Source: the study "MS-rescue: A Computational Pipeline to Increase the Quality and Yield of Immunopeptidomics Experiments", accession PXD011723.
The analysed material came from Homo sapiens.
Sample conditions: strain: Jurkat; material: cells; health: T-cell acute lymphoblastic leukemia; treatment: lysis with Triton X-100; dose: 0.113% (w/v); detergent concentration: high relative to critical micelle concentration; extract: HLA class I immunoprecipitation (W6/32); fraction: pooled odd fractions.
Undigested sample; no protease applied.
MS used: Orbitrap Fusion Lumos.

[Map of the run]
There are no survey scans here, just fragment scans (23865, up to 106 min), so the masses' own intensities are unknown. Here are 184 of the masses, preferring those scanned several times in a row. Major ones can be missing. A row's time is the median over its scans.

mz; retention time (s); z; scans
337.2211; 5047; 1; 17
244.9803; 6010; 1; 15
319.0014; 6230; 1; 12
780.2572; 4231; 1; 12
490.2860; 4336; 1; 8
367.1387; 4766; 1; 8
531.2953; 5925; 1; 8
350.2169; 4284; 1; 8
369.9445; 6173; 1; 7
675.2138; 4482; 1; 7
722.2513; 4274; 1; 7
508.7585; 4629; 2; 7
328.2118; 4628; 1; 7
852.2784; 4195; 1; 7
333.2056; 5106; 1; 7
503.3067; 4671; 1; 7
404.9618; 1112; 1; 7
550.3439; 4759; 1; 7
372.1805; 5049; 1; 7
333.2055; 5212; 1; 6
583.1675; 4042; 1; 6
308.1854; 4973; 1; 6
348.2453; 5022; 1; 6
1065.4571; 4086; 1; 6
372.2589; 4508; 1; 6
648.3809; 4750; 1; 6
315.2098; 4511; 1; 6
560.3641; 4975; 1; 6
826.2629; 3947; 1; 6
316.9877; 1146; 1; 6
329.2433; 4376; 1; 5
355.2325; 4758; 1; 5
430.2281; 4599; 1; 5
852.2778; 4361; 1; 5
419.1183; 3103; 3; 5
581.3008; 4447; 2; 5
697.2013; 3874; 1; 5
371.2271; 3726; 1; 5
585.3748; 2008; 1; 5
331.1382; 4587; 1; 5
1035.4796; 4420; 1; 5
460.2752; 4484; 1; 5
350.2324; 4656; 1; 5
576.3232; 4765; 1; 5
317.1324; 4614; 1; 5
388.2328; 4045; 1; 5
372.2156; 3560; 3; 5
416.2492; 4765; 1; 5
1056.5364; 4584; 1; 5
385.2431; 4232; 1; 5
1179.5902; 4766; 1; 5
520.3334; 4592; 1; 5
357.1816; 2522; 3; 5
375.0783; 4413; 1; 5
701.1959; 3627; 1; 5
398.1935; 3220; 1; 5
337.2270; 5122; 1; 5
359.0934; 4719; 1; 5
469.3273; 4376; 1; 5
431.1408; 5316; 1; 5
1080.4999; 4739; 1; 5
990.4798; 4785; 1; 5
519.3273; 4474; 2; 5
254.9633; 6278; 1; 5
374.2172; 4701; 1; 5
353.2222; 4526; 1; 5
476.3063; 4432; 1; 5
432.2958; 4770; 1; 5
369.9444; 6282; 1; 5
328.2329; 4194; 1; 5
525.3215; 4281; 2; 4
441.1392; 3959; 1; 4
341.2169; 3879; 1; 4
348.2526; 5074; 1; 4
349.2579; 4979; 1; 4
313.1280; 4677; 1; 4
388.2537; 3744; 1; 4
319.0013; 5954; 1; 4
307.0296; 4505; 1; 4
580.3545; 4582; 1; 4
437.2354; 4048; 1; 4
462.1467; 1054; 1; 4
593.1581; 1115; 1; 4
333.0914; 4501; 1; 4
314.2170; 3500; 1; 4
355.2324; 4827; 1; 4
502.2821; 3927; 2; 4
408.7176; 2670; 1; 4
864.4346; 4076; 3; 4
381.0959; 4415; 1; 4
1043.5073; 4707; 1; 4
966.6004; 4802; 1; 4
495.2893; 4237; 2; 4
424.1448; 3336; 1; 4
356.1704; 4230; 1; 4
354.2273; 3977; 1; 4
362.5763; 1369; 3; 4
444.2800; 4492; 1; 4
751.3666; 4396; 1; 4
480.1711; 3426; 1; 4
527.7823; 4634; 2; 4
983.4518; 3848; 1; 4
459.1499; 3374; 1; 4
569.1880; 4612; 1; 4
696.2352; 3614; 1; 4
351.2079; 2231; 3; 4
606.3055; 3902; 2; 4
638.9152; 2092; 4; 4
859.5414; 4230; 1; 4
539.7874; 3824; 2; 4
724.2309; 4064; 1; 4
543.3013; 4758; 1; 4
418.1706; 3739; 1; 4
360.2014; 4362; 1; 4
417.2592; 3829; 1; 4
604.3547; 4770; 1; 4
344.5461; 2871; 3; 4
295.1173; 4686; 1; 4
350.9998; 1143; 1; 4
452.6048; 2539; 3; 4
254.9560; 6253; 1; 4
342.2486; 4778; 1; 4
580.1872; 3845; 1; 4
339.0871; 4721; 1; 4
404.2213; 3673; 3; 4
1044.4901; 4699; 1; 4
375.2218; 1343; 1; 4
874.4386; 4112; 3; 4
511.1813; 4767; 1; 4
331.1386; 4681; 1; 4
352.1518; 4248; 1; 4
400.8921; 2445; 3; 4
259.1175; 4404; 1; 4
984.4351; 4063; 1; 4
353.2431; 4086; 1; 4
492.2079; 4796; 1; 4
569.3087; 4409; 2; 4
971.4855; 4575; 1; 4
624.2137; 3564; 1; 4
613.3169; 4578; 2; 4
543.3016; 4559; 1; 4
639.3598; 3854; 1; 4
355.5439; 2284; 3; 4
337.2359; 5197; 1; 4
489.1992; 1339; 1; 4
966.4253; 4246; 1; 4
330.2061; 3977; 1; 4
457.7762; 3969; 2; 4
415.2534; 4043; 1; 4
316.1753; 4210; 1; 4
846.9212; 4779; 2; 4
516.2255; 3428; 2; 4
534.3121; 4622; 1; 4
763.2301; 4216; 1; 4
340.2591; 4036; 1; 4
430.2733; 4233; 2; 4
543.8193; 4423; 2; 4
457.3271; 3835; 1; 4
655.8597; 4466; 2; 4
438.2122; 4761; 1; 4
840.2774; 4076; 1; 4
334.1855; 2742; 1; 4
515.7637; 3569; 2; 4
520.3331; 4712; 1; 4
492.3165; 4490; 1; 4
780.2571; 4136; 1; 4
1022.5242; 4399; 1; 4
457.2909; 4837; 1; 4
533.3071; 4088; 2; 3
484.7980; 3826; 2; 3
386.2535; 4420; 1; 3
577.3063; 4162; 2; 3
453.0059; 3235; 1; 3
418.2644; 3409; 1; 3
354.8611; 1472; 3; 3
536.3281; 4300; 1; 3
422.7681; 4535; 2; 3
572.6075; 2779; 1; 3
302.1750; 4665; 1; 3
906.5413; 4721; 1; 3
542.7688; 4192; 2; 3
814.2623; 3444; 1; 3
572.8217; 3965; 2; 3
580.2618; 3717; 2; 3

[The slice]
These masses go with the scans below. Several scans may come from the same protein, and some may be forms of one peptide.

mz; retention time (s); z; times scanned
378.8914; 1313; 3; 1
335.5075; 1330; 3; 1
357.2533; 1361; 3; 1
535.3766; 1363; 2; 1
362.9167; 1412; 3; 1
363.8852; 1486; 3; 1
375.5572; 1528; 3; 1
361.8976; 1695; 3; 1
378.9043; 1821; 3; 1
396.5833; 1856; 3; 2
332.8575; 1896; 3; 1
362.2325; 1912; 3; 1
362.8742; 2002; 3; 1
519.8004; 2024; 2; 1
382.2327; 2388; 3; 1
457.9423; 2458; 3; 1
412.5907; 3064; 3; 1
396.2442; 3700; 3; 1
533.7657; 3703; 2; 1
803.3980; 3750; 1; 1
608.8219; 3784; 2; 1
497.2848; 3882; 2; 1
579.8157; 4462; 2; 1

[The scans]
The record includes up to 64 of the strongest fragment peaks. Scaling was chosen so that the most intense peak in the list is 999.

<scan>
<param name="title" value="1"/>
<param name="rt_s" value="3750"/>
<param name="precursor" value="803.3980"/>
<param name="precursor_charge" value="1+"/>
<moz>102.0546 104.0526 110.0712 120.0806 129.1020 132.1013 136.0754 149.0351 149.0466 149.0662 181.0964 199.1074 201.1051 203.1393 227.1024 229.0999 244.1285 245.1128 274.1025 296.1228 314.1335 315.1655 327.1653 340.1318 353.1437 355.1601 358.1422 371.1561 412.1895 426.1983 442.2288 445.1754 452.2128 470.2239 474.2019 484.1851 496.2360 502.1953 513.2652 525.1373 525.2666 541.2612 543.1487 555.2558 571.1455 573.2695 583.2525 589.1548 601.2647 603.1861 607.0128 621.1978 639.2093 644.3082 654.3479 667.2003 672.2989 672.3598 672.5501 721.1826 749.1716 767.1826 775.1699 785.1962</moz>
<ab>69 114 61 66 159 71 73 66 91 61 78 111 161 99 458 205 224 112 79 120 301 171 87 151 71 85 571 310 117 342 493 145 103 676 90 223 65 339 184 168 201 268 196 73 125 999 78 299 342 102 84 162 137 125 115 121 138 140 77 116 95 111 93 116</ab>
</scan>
Identified fragments: {"132.1013": "y1", "203.1393": "y2", "672.3598": "y7", "229.0999": "b2", "358.1422": "b3", "445.1754": "b4", "502.1953": "b5", "601.2647": "b6", "672.2989": "b7", "654.3479": "y7-H2O", "484.1851": "b5-H2O", "583.2525": "b6-H2O", "201.1051": "a2", "474.2019": "a5", "573.2695": "a6", "644.3082": "a7", "244.1285": "internal-SGV", "274.1025": "internal-ESG", "296.1228": "internal-PES-H2O", "314.1335": "internal-PES", "315.1655": "internal-SGVA", "371.1561": "internal-PESG", "470.2239": "internal-PESGV", "541.2612": "internal-PESGVA", "102.0546": "immonium E", "104.0526": "immonium M"}
Peptide call: MPESGVAL [very high]
Source protein: Mitofusin-1 (MFN1, Q8IWA4)

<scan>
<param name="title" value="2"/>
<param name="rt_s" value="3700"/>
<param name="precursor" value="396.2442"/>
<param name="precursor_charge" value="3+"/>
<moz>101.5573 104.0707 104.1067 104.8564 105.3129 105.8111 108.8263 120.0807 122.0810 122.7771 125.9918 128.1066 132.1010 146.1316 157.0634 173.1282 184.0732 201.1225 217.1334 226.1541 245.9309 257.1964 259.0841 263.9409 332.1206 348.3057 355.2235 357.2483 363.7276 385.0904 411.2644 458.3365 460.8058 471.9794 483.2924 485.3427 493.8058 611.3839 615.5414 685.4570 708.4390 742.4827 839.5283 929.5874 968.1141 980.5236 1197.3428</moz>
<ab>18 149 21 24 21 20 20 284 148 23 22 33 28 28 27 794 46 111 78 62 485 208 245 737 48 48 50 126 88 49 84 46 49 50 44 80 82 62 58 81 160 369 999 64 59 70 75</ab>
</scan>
Identified fragments: {"132.1010": "y1", "357.2483": "y3", "485.3427": "y4", "685.4570": "y6", "742.4827": "y7", "839.5283": "y8", "493.8058": "y9 2+", "201.1225": "b2", "411.2644": "y8-H2O 2+", "173.1282": "a2", "226.1541": "internal-KP", "483.2924": "internal-PGSLK", "120.0807": "immonium F"}
Peptide call: SLFPGSLKPKL [very high]
Source protein: Ribosomal protein S6 kinase delta-1 (RPS6KC1, Q96S38)

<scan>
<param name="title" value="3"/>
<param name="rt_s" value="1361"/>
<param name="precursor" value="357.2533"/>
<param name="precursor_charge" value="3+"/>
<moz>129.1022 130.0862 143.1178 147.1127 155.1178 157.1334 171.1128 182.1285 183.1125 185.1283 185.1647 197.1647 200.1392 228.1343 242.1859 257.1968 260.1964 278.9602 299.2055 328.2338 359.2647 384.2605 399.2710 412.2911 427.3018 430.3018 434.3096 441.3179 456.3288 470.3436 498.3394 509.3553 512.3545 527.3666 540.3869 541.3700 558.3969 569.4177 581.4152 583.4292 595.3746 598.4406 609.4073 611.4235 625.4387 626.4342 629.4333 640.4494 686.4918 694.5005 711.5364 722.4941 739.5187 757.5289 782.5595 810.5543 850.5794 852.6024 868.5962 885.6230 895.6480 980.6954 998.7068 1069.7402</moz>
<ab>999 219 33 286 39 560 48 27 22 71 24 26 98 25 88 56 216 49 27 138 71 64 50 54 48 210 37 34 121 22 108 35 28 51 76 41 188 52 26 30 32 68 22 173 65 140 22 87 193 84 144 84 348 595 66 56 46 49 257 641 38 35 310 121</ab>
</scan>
Identified fragments: {"147.1127": "y1", "260.1964": "y2", "359.2647": "y3", "430.3018": "y4", "558.3969": "y5", "686.4918": "y6", "757.5289": "y7", "885.6230": "y8", "998.7068": "y9", "185.1283": "b2", "384.2605": "b4", "512.3545": "b5", "640.4494": "b6", "810.5543": "b8", "129.1022": "y1-H2O", "130.0862": "y1-NH3", "242.1859": "y2-H2O", "412.2911": "y4-H2O", "541.3700": "y5-NH3", "868.5962": "y8-NH3", "157.1334": "a2", "782.5595": "a8", "1069.7402": "parent", "143.1178": "internal-AV-CO", "171.1128": "internal-AV", "200.1392": "internal-KA", "257.1968": "internal-KK", "299.2055": "internal-KAV", "328.2338": "internal-KAK", "399.2710": "internal-AKKA", "427.3018": "internal-KKAV", "441.3179": "internal-LKAK", "456.3288": "internal-KAKK"}
Peptide call: ALKAKKAVLK [very high]
Source protein: Large ribosomal subunit protein uL23 (RPL23A, P62750)

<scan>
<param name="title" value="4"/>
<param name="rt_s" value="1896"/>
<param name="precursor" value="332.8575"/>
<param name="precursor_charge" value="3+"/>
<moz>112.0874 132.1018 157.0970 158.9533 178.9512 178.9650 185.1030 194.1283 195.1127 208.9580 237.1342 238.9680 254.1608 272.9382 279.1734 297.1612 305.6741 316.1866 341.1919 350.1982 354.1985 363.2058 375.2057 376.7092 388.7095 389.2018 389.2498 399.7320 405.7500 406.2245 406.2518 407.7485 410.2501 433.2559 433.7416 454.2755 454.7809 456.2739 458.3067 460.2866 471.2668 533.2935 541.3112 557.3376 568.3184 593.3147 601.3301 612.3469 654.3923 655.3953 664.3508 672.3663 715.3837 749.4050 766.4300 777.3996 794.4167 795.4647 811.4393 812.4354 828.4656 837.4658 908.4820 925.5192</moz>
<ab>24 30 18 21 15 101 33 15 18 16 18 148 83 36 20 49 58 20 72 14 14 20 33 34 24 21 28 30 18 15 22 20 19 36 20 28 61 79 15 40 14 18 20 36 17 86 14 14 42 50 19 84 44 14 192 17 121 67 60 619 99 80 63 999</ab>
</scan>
Identified fragments: {"132.1018": "y1", "316.1866": "y3", "601.3301": "y5", "672.3663": "y6", "925.5192": "y8", "341.1919": "b6 2+", "664.3508": "b6-NH3", "112.0874": "immonium R-NH3"}
Peptide call: ARPAREPSL [high]
Source protein: Dapper homolog 3 (DACT3, Q96B18)

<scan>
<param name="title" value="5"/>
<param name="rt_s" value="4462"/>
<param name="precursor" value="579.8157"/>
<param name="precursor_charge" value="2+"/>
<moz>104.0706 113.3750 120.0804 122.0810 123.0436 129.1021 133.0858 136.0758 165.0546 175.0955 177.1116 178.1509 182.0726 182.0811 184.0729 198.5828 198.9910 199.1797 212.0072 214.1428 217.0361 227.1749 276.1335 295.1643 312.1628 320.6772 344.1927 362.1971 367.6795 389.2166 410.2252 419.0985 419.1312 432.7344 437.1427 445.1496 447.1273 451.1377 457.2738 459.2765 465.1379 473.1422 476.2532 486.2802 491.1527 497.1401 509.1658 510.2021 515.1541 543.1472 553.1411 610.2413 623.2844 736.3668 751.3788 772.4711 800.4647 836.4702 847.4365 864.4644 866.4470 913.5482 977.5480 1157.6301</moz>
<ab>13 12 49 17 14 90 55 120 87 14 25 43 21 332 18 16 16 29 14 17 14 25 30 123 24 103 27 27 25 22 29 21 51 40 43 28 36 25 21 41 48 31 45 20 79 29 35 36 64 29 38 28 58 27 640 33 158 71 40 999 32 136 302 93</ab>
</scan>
Identified fragments: {"182.0811": "y1", "295.1643": "y2", "389.2166": "b3", "476.2532": "b4", "623.2844": "b5", "751.3788": "b6", "864.4644": "b7", "432.7344": "b7 2+", "977.5480": "b8", "367.6795": "b6-NH3 2+", "800.4647": "b7-CH4SO", "847.4365": "b7-NH3", "913.5482": "b8-CH4SO", "836.4702": "a7", "199.1797": "internal-LL-CO", "227.1749": "internal-LL", "276.1335": "internal-QF", "510.2021": "internal-QFSM(ox)", "120.0804": "immonium F", "136.0758": "immonium Y"}
Peptide call: IQFSM(ox)KLLY [very high]
Source protein: Sarcospan (SSPN, Q14714)

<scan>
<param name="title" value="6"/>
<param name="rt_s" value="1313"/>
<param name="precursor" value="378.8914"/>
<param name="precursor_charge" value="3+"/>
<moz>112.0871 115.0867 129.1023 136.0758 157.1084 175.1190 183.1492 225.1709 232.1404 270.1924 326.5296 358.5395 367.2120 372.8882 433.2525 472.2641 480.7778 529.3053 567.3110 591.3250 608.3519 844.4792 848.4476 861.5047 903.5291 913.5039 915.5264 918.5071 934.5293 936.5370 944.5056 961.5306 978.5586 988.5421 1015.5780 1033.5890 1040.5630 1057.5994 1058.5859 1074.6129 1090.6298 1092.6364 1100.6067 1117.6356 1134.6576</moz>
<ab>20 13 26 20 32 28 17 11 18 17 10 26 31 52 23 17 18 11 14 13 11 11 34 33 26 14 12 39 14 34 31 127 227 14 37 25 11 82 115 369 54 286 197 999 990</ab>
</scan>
Identified fragments: {"175.1190": "y1", "232.1404": "y2", "978.5586": "y8", "270.1924": "b2", "433.2525": "b3", "591.3250": "b5", "903.5291": "b7", "480.7778": "b8 2+", "157.1084": "y1-H2O", "848.4476": "y7-NH3", "961.5306": "y8-NH3", "472.2641": "b8-NH3 2+", "372.8882": "parent-H2O 3+", "1134.6576": "parent", "112.0871": "immonium R-NH3", "136.0758": "immonium Y"}
Peptide call: RLYTGRRGR [high]
Source protein: Inositol monophosphatase 2 (IMPA2, O14732)

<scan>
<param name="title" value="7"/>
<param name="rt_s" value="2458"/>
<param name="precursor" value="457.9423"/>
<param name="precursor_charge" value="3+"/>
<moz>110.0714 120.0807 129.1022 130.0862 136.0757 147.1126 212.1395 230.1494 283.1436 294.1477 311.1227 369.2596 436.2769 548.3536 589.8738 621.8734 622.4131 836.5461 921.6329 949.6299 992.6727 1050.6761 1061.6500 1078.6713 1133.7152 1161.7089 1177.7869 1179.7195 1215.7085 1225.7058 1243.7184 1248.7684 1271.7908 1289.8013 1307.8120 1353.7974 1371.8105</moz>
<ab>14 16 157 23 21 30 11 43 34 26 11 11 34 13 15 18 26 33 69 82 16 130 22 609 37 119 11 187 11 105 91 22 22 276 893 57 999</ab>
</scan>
Identified fragments: {"147.1126": "y1", "294.1477": "y2", "1215.7085": "y10", "369.2596": "b3", "622.4131": "b5", "836.5461": "b7", "949.6299": "b8", "1078.6713": "b9", "1225.7058": "b10", "129.1022": "y1-H2O", "130.0862": "y1-NH3", "230.1494": "y2-CH4SO", "120.0807": "b2-NH3 2+", "1061.6500": "b9-NH3", "1161.7089": "b10-CH4SO", "921.6329": "a8", "1050.6761": "a9", "1371.8105": "parent"}
Peptide call: RVIPRITIEM(ox)K [very high]
Source protein: DNA topoisomerase 2-alpha (TOP2A, P11388)

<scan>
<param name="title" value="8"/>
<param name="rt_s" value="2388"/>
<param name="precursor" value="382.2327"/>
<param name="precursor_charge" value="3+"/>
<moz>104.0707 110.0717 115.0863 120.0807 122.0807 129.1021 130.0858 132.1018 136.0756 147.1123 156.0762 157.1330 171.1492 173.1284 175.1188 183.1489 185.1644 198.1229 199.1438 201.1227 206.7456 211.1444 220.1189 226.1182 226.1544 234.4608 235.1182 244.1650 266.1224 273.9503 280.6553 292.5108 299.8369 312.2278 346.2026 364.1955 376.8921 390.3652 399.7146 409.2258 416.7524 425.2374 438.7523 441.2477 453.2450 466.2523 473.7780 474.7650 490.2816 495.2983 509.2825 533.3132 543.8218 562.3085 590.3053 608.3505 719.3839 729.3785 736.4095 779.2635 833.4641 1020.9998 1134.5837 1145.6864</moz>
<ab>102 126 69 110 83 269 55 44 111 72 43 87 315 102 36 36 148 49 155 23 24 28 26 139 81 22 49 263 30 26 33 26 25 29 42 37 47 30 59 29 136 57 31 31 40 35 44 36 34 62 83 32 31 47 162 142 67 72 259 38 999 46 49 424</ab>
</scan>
Identified fragments: {"147.1123": "y1", "244.1650": "y2", "509.2825": "y4", "608.3505": "y5", "736.4095": "y6", "833.4641": "y7", "473.7780": "y8 2+", "199.1438": "b2", "312.2278": "b3", "129.1021": "y1-H2O", "130.0858": "y1-NH3", "226.1544": "y2-H2O", "364.1955": "y3-NH3", "719.3839": "y6-NH3", "171.1492": "a2", "183.1489": "internal-LP-CO", "198.1229": "internal-PQ-CO", "211.1444": "internal-LP", "226.1182": "internal-PQ", "235.1182": "internal-HP", "266.1224": "internal-QH", "453.2450": "internal-PQVQ", "590.3053": "internal-PQVQH", "110.0717": "immonium H"}
Peptide call: VVLPQVQHPK [very high]
Source protein: Cyclin-dependent kinase-like 3 (CDKL3, Q8IVW4)

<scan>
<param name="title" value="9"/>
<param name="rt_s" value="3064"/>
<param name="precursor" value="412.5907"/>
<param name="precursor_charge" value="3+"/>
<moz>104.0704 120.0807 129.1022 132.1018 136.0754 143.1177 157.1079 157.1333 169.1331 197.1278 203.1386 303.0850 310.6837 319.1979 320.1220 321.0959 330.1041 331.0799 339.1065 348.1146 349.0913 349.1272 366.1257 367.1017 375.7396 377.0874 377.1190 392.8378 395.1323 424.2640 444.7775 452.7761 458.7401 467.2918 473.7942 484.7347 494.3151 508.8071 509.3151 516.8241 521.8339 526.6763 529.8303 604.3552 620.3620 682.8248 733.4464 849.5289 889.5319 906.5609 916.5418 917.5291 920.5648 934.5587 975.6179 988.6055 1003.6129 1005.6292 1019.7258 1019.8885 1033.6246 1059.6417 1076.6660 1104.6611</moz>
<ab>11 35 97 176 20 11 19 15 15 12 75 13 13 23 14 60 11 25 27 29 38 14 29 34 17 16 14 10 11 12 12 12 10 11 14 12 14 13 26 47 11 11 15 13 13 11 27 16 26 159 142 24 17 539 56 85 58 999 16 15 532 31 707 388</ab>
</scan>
Identified fragments: {"132.1018": "y1", "203.1386": "y2", "319.1979": "b5 2+", "375.7396": "b6 2+", "424.2640": "b7 2+", "934.5587": "b8", "1033.6246": "b9", "1104.6611": "b10", "620.3620": "b5-NH3", "310.6837": "b5-NH3 2+", "733.4464": "b6-NH3", "916.5418": "b8-H2O", "917.5291": "b8-NH3", "508.8071": "b9-NH3 2+", "906.5609": "a8", "1005.6292": "a9", "1076.6660": "a10", "169.1331": "internal-PV-CO", "197.1278": "internal-PV"}
Peptide call: RPVQRLPSVAL [very high]
Source protein: Protein ECT2 (ECT2, Q9H8V3)

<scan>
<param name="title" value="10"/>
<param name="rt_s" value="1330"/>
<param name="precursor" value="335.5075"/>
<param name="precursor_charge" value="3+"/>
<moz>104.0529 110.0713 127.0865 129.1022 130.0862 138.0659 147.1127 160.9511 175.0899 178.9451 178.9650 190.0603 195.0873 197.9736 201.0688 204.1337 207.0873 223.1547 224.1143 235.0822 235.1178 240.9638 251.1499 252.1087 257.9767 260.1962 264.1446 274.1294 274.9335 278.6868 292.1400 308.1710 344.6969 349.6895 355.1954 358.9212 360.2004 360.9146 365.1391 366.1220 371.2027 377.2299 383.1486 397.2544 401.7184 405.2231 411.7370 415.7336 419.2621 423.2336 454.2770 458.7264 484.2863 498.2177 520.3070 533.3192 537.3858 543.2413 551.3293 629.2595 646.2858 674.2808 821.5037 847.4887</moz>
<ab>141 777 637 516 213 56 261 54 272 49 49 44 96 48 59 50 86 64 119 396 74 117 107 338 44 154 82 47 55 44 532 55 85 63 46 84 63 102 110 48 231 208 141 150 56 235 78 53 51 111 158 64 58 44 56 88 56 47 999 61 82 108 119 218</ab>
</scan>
Identified fragments: {"147.1127": "y1", "260.1962": "y2", "397.2544": "y3", "454.2770": "y4", "551.3293": "y5", "344.6969": "y6 2+", "401.7184": "y7 2+", "129.1022": "y1-H2O", "130.0862": "y1-NH3", "458.7264": "y8-NH3 2+", "175.0899": "a2", "292.1400": "internal-HPG", "308.1710": "internal-GHL", "383.1486": "internal-MNH", "405.2231": "internal-PGHL", "104.0529": "immonium M", "110.0713": "immonium H"}
Peptide call: AMNHPGHLK [very high]
Source protein: Dihydrofolate reductase (DHFR, P00374)

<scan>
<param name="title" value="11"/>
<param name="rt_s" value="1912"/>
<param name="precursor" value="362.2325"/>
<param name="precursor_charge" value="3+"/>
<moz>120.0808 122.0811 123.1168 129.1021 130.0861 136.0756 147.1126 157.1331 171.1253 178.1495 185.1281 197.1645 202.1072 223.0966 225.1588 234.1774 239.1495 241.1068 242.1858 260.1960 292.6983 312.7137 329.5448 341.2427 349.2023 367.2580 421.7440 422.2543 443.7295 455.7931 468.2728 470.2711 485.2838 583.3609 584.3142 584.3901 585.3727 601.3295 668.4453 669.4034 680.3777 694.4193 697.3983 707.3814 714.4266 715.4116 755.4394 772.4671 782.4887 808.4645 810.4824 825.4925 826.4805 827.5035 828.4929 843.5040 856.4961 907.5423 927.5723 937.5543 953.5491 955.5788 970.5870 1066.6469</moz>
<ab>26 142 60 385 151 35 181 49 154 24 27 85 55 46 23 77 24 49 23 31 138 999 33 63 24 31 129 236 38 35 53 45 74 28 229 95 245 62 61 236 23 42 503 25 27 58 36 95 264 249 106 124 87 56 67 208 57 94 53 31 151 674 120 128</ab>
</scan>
Identified fragments: {"147.1126": "y1", "260.1960": "y2", "772.4671": "y6", "843.5040": "y7", "422.2543": "y7 2+", "242.1858": "b2", "825.4925": "b7", "129.1021": "y1-H2O", "130.0861": "y1-NH3", "755.4394": "y6-NH3", "826.4805": "y7-NH3", "225.1588": "b2-NH3", "694.4193": "b6-NH3", "808.4645": "b7-NH3"}
Peptide call: KLAERLNIK [very high]
Source protein: DNA-directed RNA polymerase II subunit GRINL1A (POLR2M, P0CAP2)

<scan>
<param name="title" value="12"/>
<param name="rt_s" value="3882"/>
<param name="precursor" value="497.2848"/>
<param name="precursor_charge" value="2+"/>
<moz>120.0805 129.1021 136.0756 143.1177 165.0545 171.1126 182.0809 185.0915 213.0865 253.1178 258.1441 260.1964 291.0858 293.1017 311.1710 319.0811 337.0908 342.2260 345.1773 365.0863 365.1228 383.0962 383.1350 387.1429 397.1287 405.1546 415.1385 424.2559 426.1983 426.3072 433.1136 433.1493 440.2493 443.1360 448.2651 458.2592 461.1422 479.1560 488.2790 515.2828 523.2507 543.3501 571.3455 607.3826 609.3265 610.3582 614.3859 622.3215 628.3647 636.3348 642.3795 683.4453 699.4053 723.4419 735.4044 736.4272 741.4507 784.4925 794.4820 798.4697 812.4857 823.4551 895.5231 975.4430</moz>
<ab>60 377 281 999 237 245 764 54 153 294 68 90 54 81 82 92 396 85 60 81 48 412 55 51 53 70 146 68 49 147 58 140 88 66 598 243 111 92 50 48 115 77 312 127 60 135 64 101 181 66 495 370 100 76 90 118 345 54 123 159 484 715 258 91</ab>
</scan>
Identified fragments: {"182.0809": "y1", "253.1178": "y2", "607.3826": "y5", "736.4272": "y6", "823.4551": "y7", "171.1126": "b2", "258.1441": "b3", "515.2828": "b5", "628.3647": "b6", "741.4507": "b7", "812.4857": "b8", "610.3582": "b6-H2O", "723.4419": "b7-H2O", "794.4820": "b8-H2O", "143.1177": "a2", "784.4925": "a8", "488.2790": "parent-H2O 2+", "345.1773": "internal-SEK", "426.3072": "internal-KLLA", "458.2592": "internal-LSEK", "136.0756": "immonium Y"}
Peptide call: GLSEKLLAY [very high]
Source protein: Gem-associated protein 4 (GEMIN4, P57678)
Probable co-eluting peptide: VPDPNVIKL/2 at m/z 497.80, with y2 260.1964, b5 523.2507, b6 622.3215, y6 683.4453, b7 735.4044, y7 798.4697, y8 895.5231

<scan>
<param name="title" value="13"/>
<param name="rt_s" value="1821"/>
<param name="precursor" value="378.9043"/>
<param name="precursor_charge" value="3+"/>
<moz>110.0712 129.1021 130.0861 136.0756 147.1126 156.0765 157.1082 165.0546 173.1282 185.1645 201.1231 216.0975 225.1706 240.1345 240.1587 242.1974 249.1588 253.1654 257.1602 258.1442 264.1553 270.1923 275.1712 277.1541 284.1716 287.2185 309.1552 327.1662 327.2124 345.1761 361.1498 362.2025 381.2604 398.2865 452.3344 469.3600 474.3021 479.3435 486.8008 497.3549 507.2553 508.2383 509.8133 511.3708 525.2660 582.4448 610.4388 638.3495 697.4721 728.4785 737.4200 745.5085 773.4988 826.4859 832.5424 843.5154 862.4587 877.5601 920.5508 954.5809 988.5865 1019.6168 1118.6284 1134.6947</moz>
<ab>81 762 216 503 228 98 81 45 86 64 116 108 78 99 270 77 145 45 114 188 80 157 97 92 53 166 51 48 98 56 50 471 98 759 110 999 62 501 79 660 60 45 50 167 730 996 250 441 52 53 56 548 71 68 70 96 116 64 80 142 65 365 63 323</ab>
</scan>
Identified fragments: {"147.1126": "y1", "275.1712": "y2", "362.2025": "y3", "525.2660": "y4", "638.3495": "y5", "737.4200": "y6", "270.1923": "b2", "398.2865": "b3", "497.3549": "b4", "610.4388": "b5", "773.4988": "b6", "988.5865": "b8", "129.1021": "y1-H2O", "130.0861": "y1-NH3", "257.1602": "y2-H2O", "258.1442": "y2-NH3", "345.1761": "y3-NH3", "507.2553": "y4-H2O", "508.2383": "y4-NH3", "253.1654": "b2-NH3", "381.2604": "b3-NH3", "479.3435": "b4-H2O", "242.1974": "a2", "469.3600": "a4", "582.4448": "a5", "745.5085": "a6", "1134.6947": "parent", "216.0975": "internal-SQ", "249.1588": "internal-LY-CO", "277.1541": "internal-LY", "136.0756": "immonium Y"}
Peptide call: RLKVLYSQK [very high]
Source protein: Cell division cycle protein 20 homolog (CDC20, Q12834)

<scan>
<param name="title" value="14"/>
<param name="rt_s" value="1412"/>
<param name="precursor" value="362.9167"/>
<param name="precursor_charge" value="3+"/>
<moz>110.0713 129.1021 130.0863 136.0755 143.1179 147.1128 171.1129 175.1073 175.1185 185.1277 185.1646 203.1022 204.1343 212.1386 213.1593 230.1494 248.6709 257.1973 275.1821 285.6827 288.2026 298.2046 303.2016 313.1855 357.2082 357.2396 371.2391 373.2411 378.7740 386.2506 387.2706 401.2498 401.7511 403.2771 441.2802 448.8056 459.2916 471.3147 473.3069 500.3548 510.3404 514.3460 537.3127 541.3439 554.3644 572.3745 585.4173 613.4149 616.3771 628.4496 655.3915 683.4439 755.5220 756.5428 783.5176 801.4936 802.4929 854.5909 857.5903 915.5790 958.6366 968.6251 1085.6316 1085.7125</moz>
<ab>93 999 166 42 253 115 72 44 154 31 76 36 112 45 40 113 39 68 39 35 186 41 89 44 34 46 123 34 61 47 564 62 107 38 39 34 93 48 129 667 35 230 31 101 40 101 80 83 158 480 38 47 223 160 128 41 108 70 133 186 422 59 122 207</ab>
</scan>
Identified fragments: {"175.1185": "y1", "288.2026": "y2", "387.2706": "y3", "500.3548": "y4", "628.4496": "y5", "756.5428": "y6", "378.7740": "y6 2+", "857.5903": "y7", "958.6366": "y8", "230.1494": "b2", "459.2916": "b4", "471.3147": "y8-NH3 2+", "212.1386": "b2-H2O", "313.1855": "b3-H2O", "441.2802": "b4-H2O", "285.6827": "b5-NH3 2+", "683.4439": "b6-NH3", "303.2016": "a3", "357.2396": "parent-NH3 3+", "175.1073": "internal-TT-CO", "185.1646": "internal-IV-CO", "203.1022": "internal-TT", "213.1593": "internal-IV", "257.1973": "internal-KK"}
Peptide call: KTTKKIVLR [very high]
Source protein: Large ribosomal subunit protein eL42 (RPL36A, P83881) (or a close relative)
Probable co-eluting peptide: RTKKVGIVGK/3 at m/z 362.58, with y1 147.1128, y2 204.1343, b3 386.2506, y5 473.3069, b4 514.3460, y6 572.3745, b5 613.4149, b7 783.5176

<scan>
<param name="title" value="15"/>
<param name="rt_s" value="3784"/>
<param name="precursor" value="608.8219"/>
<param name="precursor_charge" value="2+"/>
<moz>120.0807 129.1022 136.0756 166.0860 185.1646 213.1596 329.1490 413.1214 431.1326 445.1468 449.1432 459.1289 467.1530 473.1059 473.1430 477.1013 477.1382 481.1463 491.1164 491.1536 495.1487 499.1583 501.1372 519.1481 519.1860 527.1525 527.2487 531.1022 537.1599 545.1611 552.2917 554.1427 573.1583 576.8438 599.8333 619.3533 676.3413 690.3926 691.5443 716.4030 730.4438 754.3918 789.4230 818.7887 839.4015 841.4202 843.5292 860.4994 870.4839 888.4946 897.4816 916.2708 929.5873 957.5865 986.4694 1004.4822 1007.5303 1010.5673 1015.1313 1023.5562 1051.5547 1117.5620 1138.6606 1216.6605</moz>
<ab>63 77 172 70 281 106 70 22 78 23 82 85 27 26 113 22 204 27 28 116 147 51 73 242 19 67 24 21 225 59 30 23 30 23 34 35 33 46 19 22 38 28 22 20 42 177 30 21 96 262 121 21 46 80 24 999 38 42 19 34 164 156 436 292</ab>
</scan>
Identified fragments: {"166.0860": "y1", "329.1490": "y2", "527.2487": "y4", "754.3918": "y6", "841.4202": "y7", "1004.4822": "y8", "1117.5620": "y9", "213.1596": "b2", "619.3533": "b5", "690.3926": "b6", "888.4946": "b8", "1051.5547": "b9", "986.4694": "y8-H2O", "870.4839": "b8-H2O", "185.1646": "a2", "860.4994": "a8", "1023.5562": "a9", "120.0807": "immonium F", "136.0756": "immonium Y"}
Peptide call: VLYSRAPTYF [very high]
Source protein: Cytokine receptor-like factor 3 (CRLF3, Q8IUI8)

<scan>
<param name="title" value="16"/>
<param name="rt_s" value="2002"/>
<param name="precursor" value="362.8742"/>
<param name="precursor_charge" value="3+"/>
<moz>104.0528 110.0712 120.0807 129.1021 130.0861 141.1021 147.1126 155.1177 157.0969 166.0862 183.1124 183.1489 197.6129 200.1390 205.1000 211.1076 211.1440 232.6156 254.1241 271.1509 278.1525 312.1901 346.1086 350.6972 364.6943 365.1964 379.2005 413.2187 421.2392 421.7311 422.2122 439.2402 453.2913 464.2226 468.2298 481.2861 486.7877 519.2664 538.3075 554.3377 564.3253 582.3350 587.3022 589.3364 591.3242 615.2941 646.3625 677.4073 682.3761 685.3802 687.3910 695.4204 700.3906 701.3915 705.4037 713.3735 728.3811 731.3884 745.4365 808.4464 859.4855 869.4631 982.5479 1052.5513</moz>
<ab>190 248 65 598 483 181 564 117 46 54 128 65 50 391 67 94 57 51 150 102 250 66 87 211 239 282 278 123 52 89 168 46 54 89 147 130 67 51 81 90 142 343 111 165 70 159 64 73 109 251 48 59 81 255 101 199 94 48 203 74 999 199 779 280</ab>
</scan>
Identified fragments: {"147.1126": "y1", "278.1525": "y2", "379.2005": "y3", "589.3364": "y5", "745.4365": "y6", "859.4855": "y7", "486.7877": "y8 2+", "129.1021": "y1-H2O", "130.0861": "y1-NH3", "421.2392": "y7-H2O 2+", "421.7311": "y7-NH3 2+", "211.1076": "b2-NH3", "200.1390": "a2", "312.1901": "internal-PLT", "481.2861": "internal-INRP", "104.0528": "immonium M"}
Peptide call: NINRPLTMK [very high]
Source protein: Trans-acting T-cell-specific transcription factor GATA-3 (GATA3, P23771)

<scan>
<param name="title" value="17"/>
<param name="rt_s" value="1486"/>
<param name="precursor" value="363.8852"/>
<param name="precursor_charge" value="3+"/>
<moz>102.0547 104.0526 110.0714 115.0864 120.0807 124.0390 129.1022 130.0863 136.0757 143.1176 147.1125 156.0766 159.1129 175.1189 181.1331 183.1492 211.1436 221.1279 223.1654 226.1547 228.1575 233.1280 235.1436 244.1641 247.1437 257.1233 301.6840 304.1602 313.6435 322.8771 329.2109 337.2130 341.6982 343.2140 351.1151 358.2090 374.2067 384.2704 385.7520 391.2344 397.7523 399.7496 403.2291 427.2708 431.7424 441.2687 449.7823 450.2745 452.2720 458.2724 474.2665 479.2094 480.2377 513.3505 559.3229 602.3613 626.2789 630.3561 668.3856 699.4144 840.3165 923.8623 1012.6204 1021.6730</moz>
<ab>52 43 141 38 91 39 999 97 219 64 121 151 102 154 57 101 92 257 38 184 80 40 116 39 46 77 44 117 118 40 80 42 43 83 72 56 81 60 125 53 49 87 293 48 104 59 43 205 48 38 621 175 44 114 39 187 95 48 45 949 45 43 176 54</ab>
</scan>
Identified fragments: {"175.1189": "y1", "304.1602": "y2", "403.2291": "y3", "474.2665": "y4", "602.3613": "y5", "301.6840": "y5 2+", "699.4144": "y6", "431.7424": "y7 2+", "391.2344": "b3", "458.2724": "b8 2+", "341.6982": "y6-NH3 2+", "211.1436": "b2-NH3", "374.2067": "b3-NH3", "358.2090": "parent-NH3 3+", "102.0547": "immonium E", "136.0757": "immonium Y"}
Peptide call: KVYPKAVER [very high]
Source protein: Microtubule-associated serine/threonine-protein kinase 4 (MAST4, O15021)

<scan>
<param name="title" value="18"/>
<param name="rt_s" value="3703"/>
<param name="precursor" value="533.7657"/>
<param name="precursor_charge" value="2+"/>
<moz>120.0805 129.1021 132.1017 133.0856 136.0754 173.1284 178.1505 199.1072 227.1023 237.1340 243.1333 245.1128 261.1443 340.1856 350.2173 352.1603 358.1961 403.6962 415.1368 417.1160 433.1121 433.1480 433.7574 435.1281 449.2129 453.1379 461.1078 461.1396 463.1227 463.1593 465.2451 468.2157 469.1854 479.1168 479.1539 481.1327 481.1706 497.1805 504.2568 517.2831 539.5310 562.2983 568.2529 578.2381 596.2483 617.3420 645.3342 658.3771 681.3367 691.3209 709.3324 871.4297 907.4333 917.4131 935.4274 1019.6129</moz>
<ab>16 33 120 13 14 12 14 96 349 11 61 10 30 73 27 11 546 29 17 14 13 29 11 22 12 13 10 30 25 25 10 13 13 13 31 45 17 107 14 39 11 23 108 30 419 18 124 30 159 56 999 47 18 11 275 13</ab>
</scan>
Identified fragments: {"132.1017": "y1", "261.1443": "y2", "358.1961": "y3", "497.1805": "b4", "596.2483": "b5", "709.3324": "b6", "403.6962": "b7 2+", "935.4274": "b8", "468.2157": "b8 2+", "243.1333": "y2-H2O", "340.1856": "y3-H2O", "578.2381": "b5-H2O", "645.3342": "b6-CH4SO", "691.3209": "b6-H2O", "871.4297": "b8-CH4SO", "917.4131": "b8-H2O", "469.1854": "a4", "568.2529": "a5", "681.3367": "a6", "907.4333": "a8", "199.1072": "internal-PE-CO", "227.1023": "internal-PE", "237.1340": "internal-HV", "350.2173": "internal-HVI", "352.1603": "internal-DHV", "449.2129": "internal-PDHV", "465.2451": "internal-DHVI", "562.2983": "internal-PDHVI"}
Peptide call: M(ox)PDHVIPEI [very high]
Source protein: Probable ATP-dependent RNA helicase DHX40 (DHX40, Q8IX18)

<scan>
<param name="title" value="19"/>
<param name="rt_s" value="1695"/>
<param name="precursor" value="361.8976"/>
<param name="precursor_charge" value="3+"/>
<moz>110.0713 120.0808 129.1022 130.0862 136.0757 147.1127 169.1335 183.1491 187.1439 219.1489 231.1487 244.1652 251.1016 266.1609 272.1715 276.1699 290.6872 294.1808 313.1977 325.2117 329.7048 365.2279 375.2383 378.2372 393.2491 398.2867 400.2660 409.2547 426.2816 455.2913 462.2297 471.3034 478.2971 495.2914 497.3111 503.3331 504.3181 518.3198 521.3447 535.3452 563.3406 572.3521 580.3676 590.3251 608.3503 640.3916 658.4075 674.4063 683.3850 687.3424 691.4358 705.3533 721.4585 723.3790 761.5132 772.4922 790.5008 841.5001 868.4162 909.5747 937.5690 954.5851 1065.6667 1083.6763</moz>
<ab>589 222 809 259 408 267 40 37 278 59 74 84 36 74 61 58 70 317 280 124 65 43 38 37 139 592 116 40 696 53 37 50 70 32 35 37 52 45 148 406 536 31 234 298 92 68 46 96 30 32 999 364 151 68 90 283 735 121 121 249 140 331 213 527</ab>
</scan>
Identified fragments: {"147.1127": "y1", "294.1808": "y2", "393.2491": "y3", "521.3447": "y4", "658.4075": "y5", "329.7048": "y5 2+", "313.1977": "b3", "426.2816": "b4", "563.3406": "b5", "691.4358": "b6", "790.5008": "b7", "937.5690": "b8", "129.1022": "y1-H2O", "130.0862": "y1-NH3", "276.1699": "y2-H2O", "375.2383": "y3-H2O", "503.3331": "y4-H2O", "504.3181": "y4-NH3", "120.0808": "b2-NH3 2+", "409.2547": "b4-NH3", "674.4063": "b6-NH3", "772.4922": "b7-H2O", "398.2867": "a4", "535.3452": "a5", "909.5747": "a8", "1083.6763": "parent", "266.1609": "internal-HK", "365.2279": "internal-HKV", "110.0713": "immonium H"}
Peptide call: RVGLHKVFK [very high]
Source protein: DNA topoisomerase 2-alpha (TOP2A, P11388)

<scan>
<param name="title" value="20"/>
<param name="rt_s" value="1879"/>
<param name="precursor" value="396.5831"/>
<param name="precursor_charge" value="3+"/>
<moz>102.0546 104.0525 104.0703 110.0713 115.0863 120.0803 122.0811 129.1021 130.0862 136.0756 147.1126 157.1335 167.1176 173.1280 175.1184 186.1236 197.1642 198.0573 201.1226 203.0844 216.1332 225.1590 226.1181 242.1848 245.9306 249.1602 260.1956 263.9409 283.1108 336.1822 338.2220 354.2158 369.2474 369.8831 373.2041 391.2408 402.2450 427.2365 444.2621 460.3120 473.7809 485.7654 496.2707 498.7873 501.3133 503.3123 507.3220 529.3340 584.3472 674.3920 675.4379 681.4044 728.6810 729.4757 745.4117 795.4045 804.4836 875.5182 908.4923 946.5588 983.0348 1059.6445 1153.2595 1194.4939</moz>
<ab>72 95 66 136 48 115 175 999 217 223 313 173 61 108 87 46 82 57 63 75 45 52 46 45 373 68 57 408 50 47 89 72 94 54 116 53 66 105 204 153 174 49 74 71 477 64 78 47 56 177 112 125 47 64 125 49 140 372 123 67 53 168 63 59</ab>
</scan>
Identified fragments: {"147.1126": "y1", "260.1956": "y2", "460.3120": "y4", "675.4379": "y6", "338.2220": "y6 2+", "804.4836": "y7", "875.5182": "y8", "946.5588": "y9", "473.7809": "y9 2+", "1059.6445": "y10", "242.1848": "b2", "129.1021": "y1-H2O", "130.0862": "y1-NH3", "225.1590": "b2-NH3", "496.2707": "b5-NH3", "102.0546": "immonium E"}
Peptide call: KLAAESKSLLK [very high]
Source protein: C2 calcium-dependent domain-containing protein 4C (C2CD4C, Q8TF44)

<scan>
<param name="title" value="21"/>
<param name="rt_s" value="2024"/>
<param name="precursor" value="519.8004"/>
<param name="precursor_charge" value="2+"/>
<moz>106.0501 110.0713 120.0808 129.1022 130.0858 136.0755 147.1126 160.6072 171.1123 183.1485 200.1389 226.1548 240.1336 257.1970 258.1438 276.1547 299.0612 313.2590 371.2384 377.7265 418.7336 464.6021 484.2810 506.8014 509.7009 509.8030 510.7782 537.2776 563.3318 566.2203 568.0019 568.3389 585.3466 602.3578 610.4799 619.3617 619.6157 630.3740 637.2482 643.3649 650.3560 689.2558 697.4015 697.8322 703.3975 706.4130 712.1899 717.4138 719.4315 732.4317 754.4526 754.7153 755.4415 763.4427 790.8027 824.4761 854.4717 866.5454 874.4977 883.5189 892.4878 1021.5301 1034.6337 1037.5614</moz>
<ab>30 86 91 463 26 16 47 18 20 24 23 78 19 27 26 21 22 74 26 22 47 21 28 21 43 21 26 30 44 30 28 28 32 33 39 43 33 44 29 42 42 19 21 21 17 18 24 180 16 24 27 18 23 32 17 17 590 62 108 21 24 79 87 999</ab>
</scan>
Identified fragments: {"147.1126": "y1", "276.1547": "y2", "717.4138": "y6", "854.4717": "y7", "484.2810": "y8 2+", "537.2776": "b5", "650.3560": "b6", "763.4427": "b7", "892.4878": "b8", "129.1022": "y1-H2O", "130.0858": "y1-NH3", "258.1438": "y2-H2O", "418.7336": "y7-H2O 2+", "110.0713": "immonium H"}
Peptide call: AIHSQLLEK [very high]
Source protein: Prefoldin subunit 1 (PFDN1, O60925)

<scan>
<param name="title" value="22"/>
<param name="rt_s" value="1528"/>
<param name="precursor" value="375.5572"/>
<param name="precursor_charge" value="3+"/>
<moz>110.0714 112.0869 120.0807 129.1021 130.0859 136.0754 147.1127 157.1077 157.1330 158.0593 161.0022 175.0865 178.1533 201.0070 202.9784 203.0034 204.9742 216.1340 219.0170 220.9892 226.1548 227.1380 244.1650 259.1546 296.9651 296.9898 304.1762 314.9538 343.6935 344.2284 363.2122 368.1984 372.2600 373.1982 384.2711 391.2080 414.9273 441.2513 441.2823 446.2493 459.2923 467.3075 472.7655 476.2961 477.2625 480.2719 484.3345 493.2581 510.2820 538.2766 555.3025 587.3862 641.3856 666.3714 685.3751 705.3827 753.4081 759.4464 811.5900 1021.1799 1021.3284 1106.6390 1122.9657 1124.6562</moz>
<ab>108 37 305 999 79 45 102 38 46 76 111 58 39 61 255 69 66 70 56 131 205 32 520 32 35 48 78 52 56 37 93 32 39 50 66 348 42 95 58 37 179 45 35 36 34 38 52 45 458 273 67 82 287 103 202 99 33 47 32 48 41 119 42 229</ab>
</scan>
Identified fragments: {"147.1127": "y1", "244.1650": "y2", "372.2600": "y3", "459.2923": "y4", "587.3862": "y5", "304.1762": "b2", "391.2080": "b3", "538.2766": "b4", "666.3714": "b5", "753.4081": "b6", "441.2513": "b7 2+", "129.1021": "y1-H2O", "130.0859": "y1-NH3", "226.1548": "y2-H2O", "227.1380": "y2-NH3", "441.2823": "y4-H2O", "373.1982": "b3-H2O", "368.1984": "b6-H2O 2+", "363.2122": "a3", "510.2820": "a4", "1124.6562": "parent", "344.2284": "internal-KSK", "112.0869": "immonium R-NH3", "120.0807": "immonium F"}
Peptide call: RFSFKSKPK [very high]
Source protein: Phospholipid transfer protein C2CD2L (C2CD2L, O14523)

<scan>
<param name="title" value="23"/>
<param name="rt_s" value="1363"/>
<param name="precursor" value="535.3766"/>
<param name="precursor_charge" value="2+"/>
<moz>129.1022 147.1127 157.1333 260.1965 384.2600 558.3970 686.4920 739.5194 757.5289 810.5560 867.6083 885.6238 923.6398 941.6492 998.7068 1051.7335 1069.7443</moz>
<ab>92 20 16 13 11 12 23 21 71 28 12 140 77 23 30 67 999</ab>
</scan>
Same neutral mass as scan 3, in a different charge state and at about the same time. The peaks in common include that scan's b8, y1, y2, y5, y6, y7, y8 and y9.
Identified fragments: {"147.1127": "y1", "260.1965": "y2", "558.3970": "y5", "686.4920": "y6", "757.5289": "y7", "885.6238": "y8", "998.7068": "y9", "384.2600": "b4", "810.5560": "b8", "923.6398": "b9", "129.1022": "y1-H2O", "157.1333": "a2", "1069.7443": "parent"}
Peptide call: ALKAKKAVLK [very high]
Source protein: Large ribosomal subunit protein uL23 (RPL23A, P62750)

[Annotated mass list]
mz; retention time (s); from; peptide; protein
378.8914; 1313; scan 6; RLYTGRRGR; IMPA2
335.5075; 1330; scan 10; AMNHPGHLK; DHFR
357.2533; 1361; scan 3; ALKAKKAVLK; RPL23A
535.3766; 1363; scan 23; ALKAKKAVLK; RPL23A
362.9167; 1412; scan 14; KTTKKIVLR; RPL36A (or a close relative)
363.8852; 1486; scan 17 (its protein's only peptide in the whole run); KVYPKAVER; MAST4 (rests on one peptide)
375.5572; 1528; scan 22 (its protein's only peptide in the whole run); RFSFKSKPK; C2CD2L (rests on one peptide)
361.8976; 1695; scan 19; RVGLHKVFK; TOP2A
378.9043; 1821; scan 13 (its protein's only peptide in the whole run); RLKVLYSQK; CDC20 (rests on one peptide)
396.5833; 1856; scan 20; KLAAESKSLLK; C2CD4C
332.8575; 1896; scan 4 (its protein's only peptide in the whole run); ARPAREPSL; DACT3 (rests on one peptide)
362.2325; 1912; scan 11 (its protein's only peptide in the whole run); KLAERLNIK; POLR2M (rests on one peptide)
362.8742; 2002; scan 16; NINRPLTMK; GATA3
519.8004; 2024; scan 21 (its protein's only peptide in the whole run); AIHSQLLEK; PFDN1 (rests on one peptide)
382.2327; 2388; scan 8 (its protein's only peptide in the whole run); VVLPQVQHPK; CDKL3 (rests on one peptide)
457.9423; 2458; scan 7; RVIPRITIEM(ox)K; TOP2A
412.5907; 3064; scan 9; RPVQRLPSVAL; ECT2
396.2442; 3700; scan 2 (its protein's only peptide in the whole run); SLFPGSLKPKL; RPS6KC1 (rests on one peptide)
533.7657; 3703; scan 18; M(ox)PDHVIPEI; DHX40
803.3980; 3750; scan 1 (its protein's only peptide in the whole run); MPESGVAL; MFN1 (rests on one peptide)
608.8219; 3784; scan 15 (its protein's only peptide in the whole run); VLYSRAPTYF; CRLF3 (rests on one peptide)
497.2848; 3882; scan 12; GLSEKLLAY; GEMIN4
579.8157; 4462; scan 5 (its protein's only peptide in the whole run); IQFSM(ox)KLLY; SSPN (rests on one peptide)

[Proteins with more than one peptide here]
- Scans 7 and 19: 2 peptides of DNA topoisomerase 2-alpha (TOP2A, P11388). These scans cover residues 982-990 and 1218-1228 of its 1531 residues.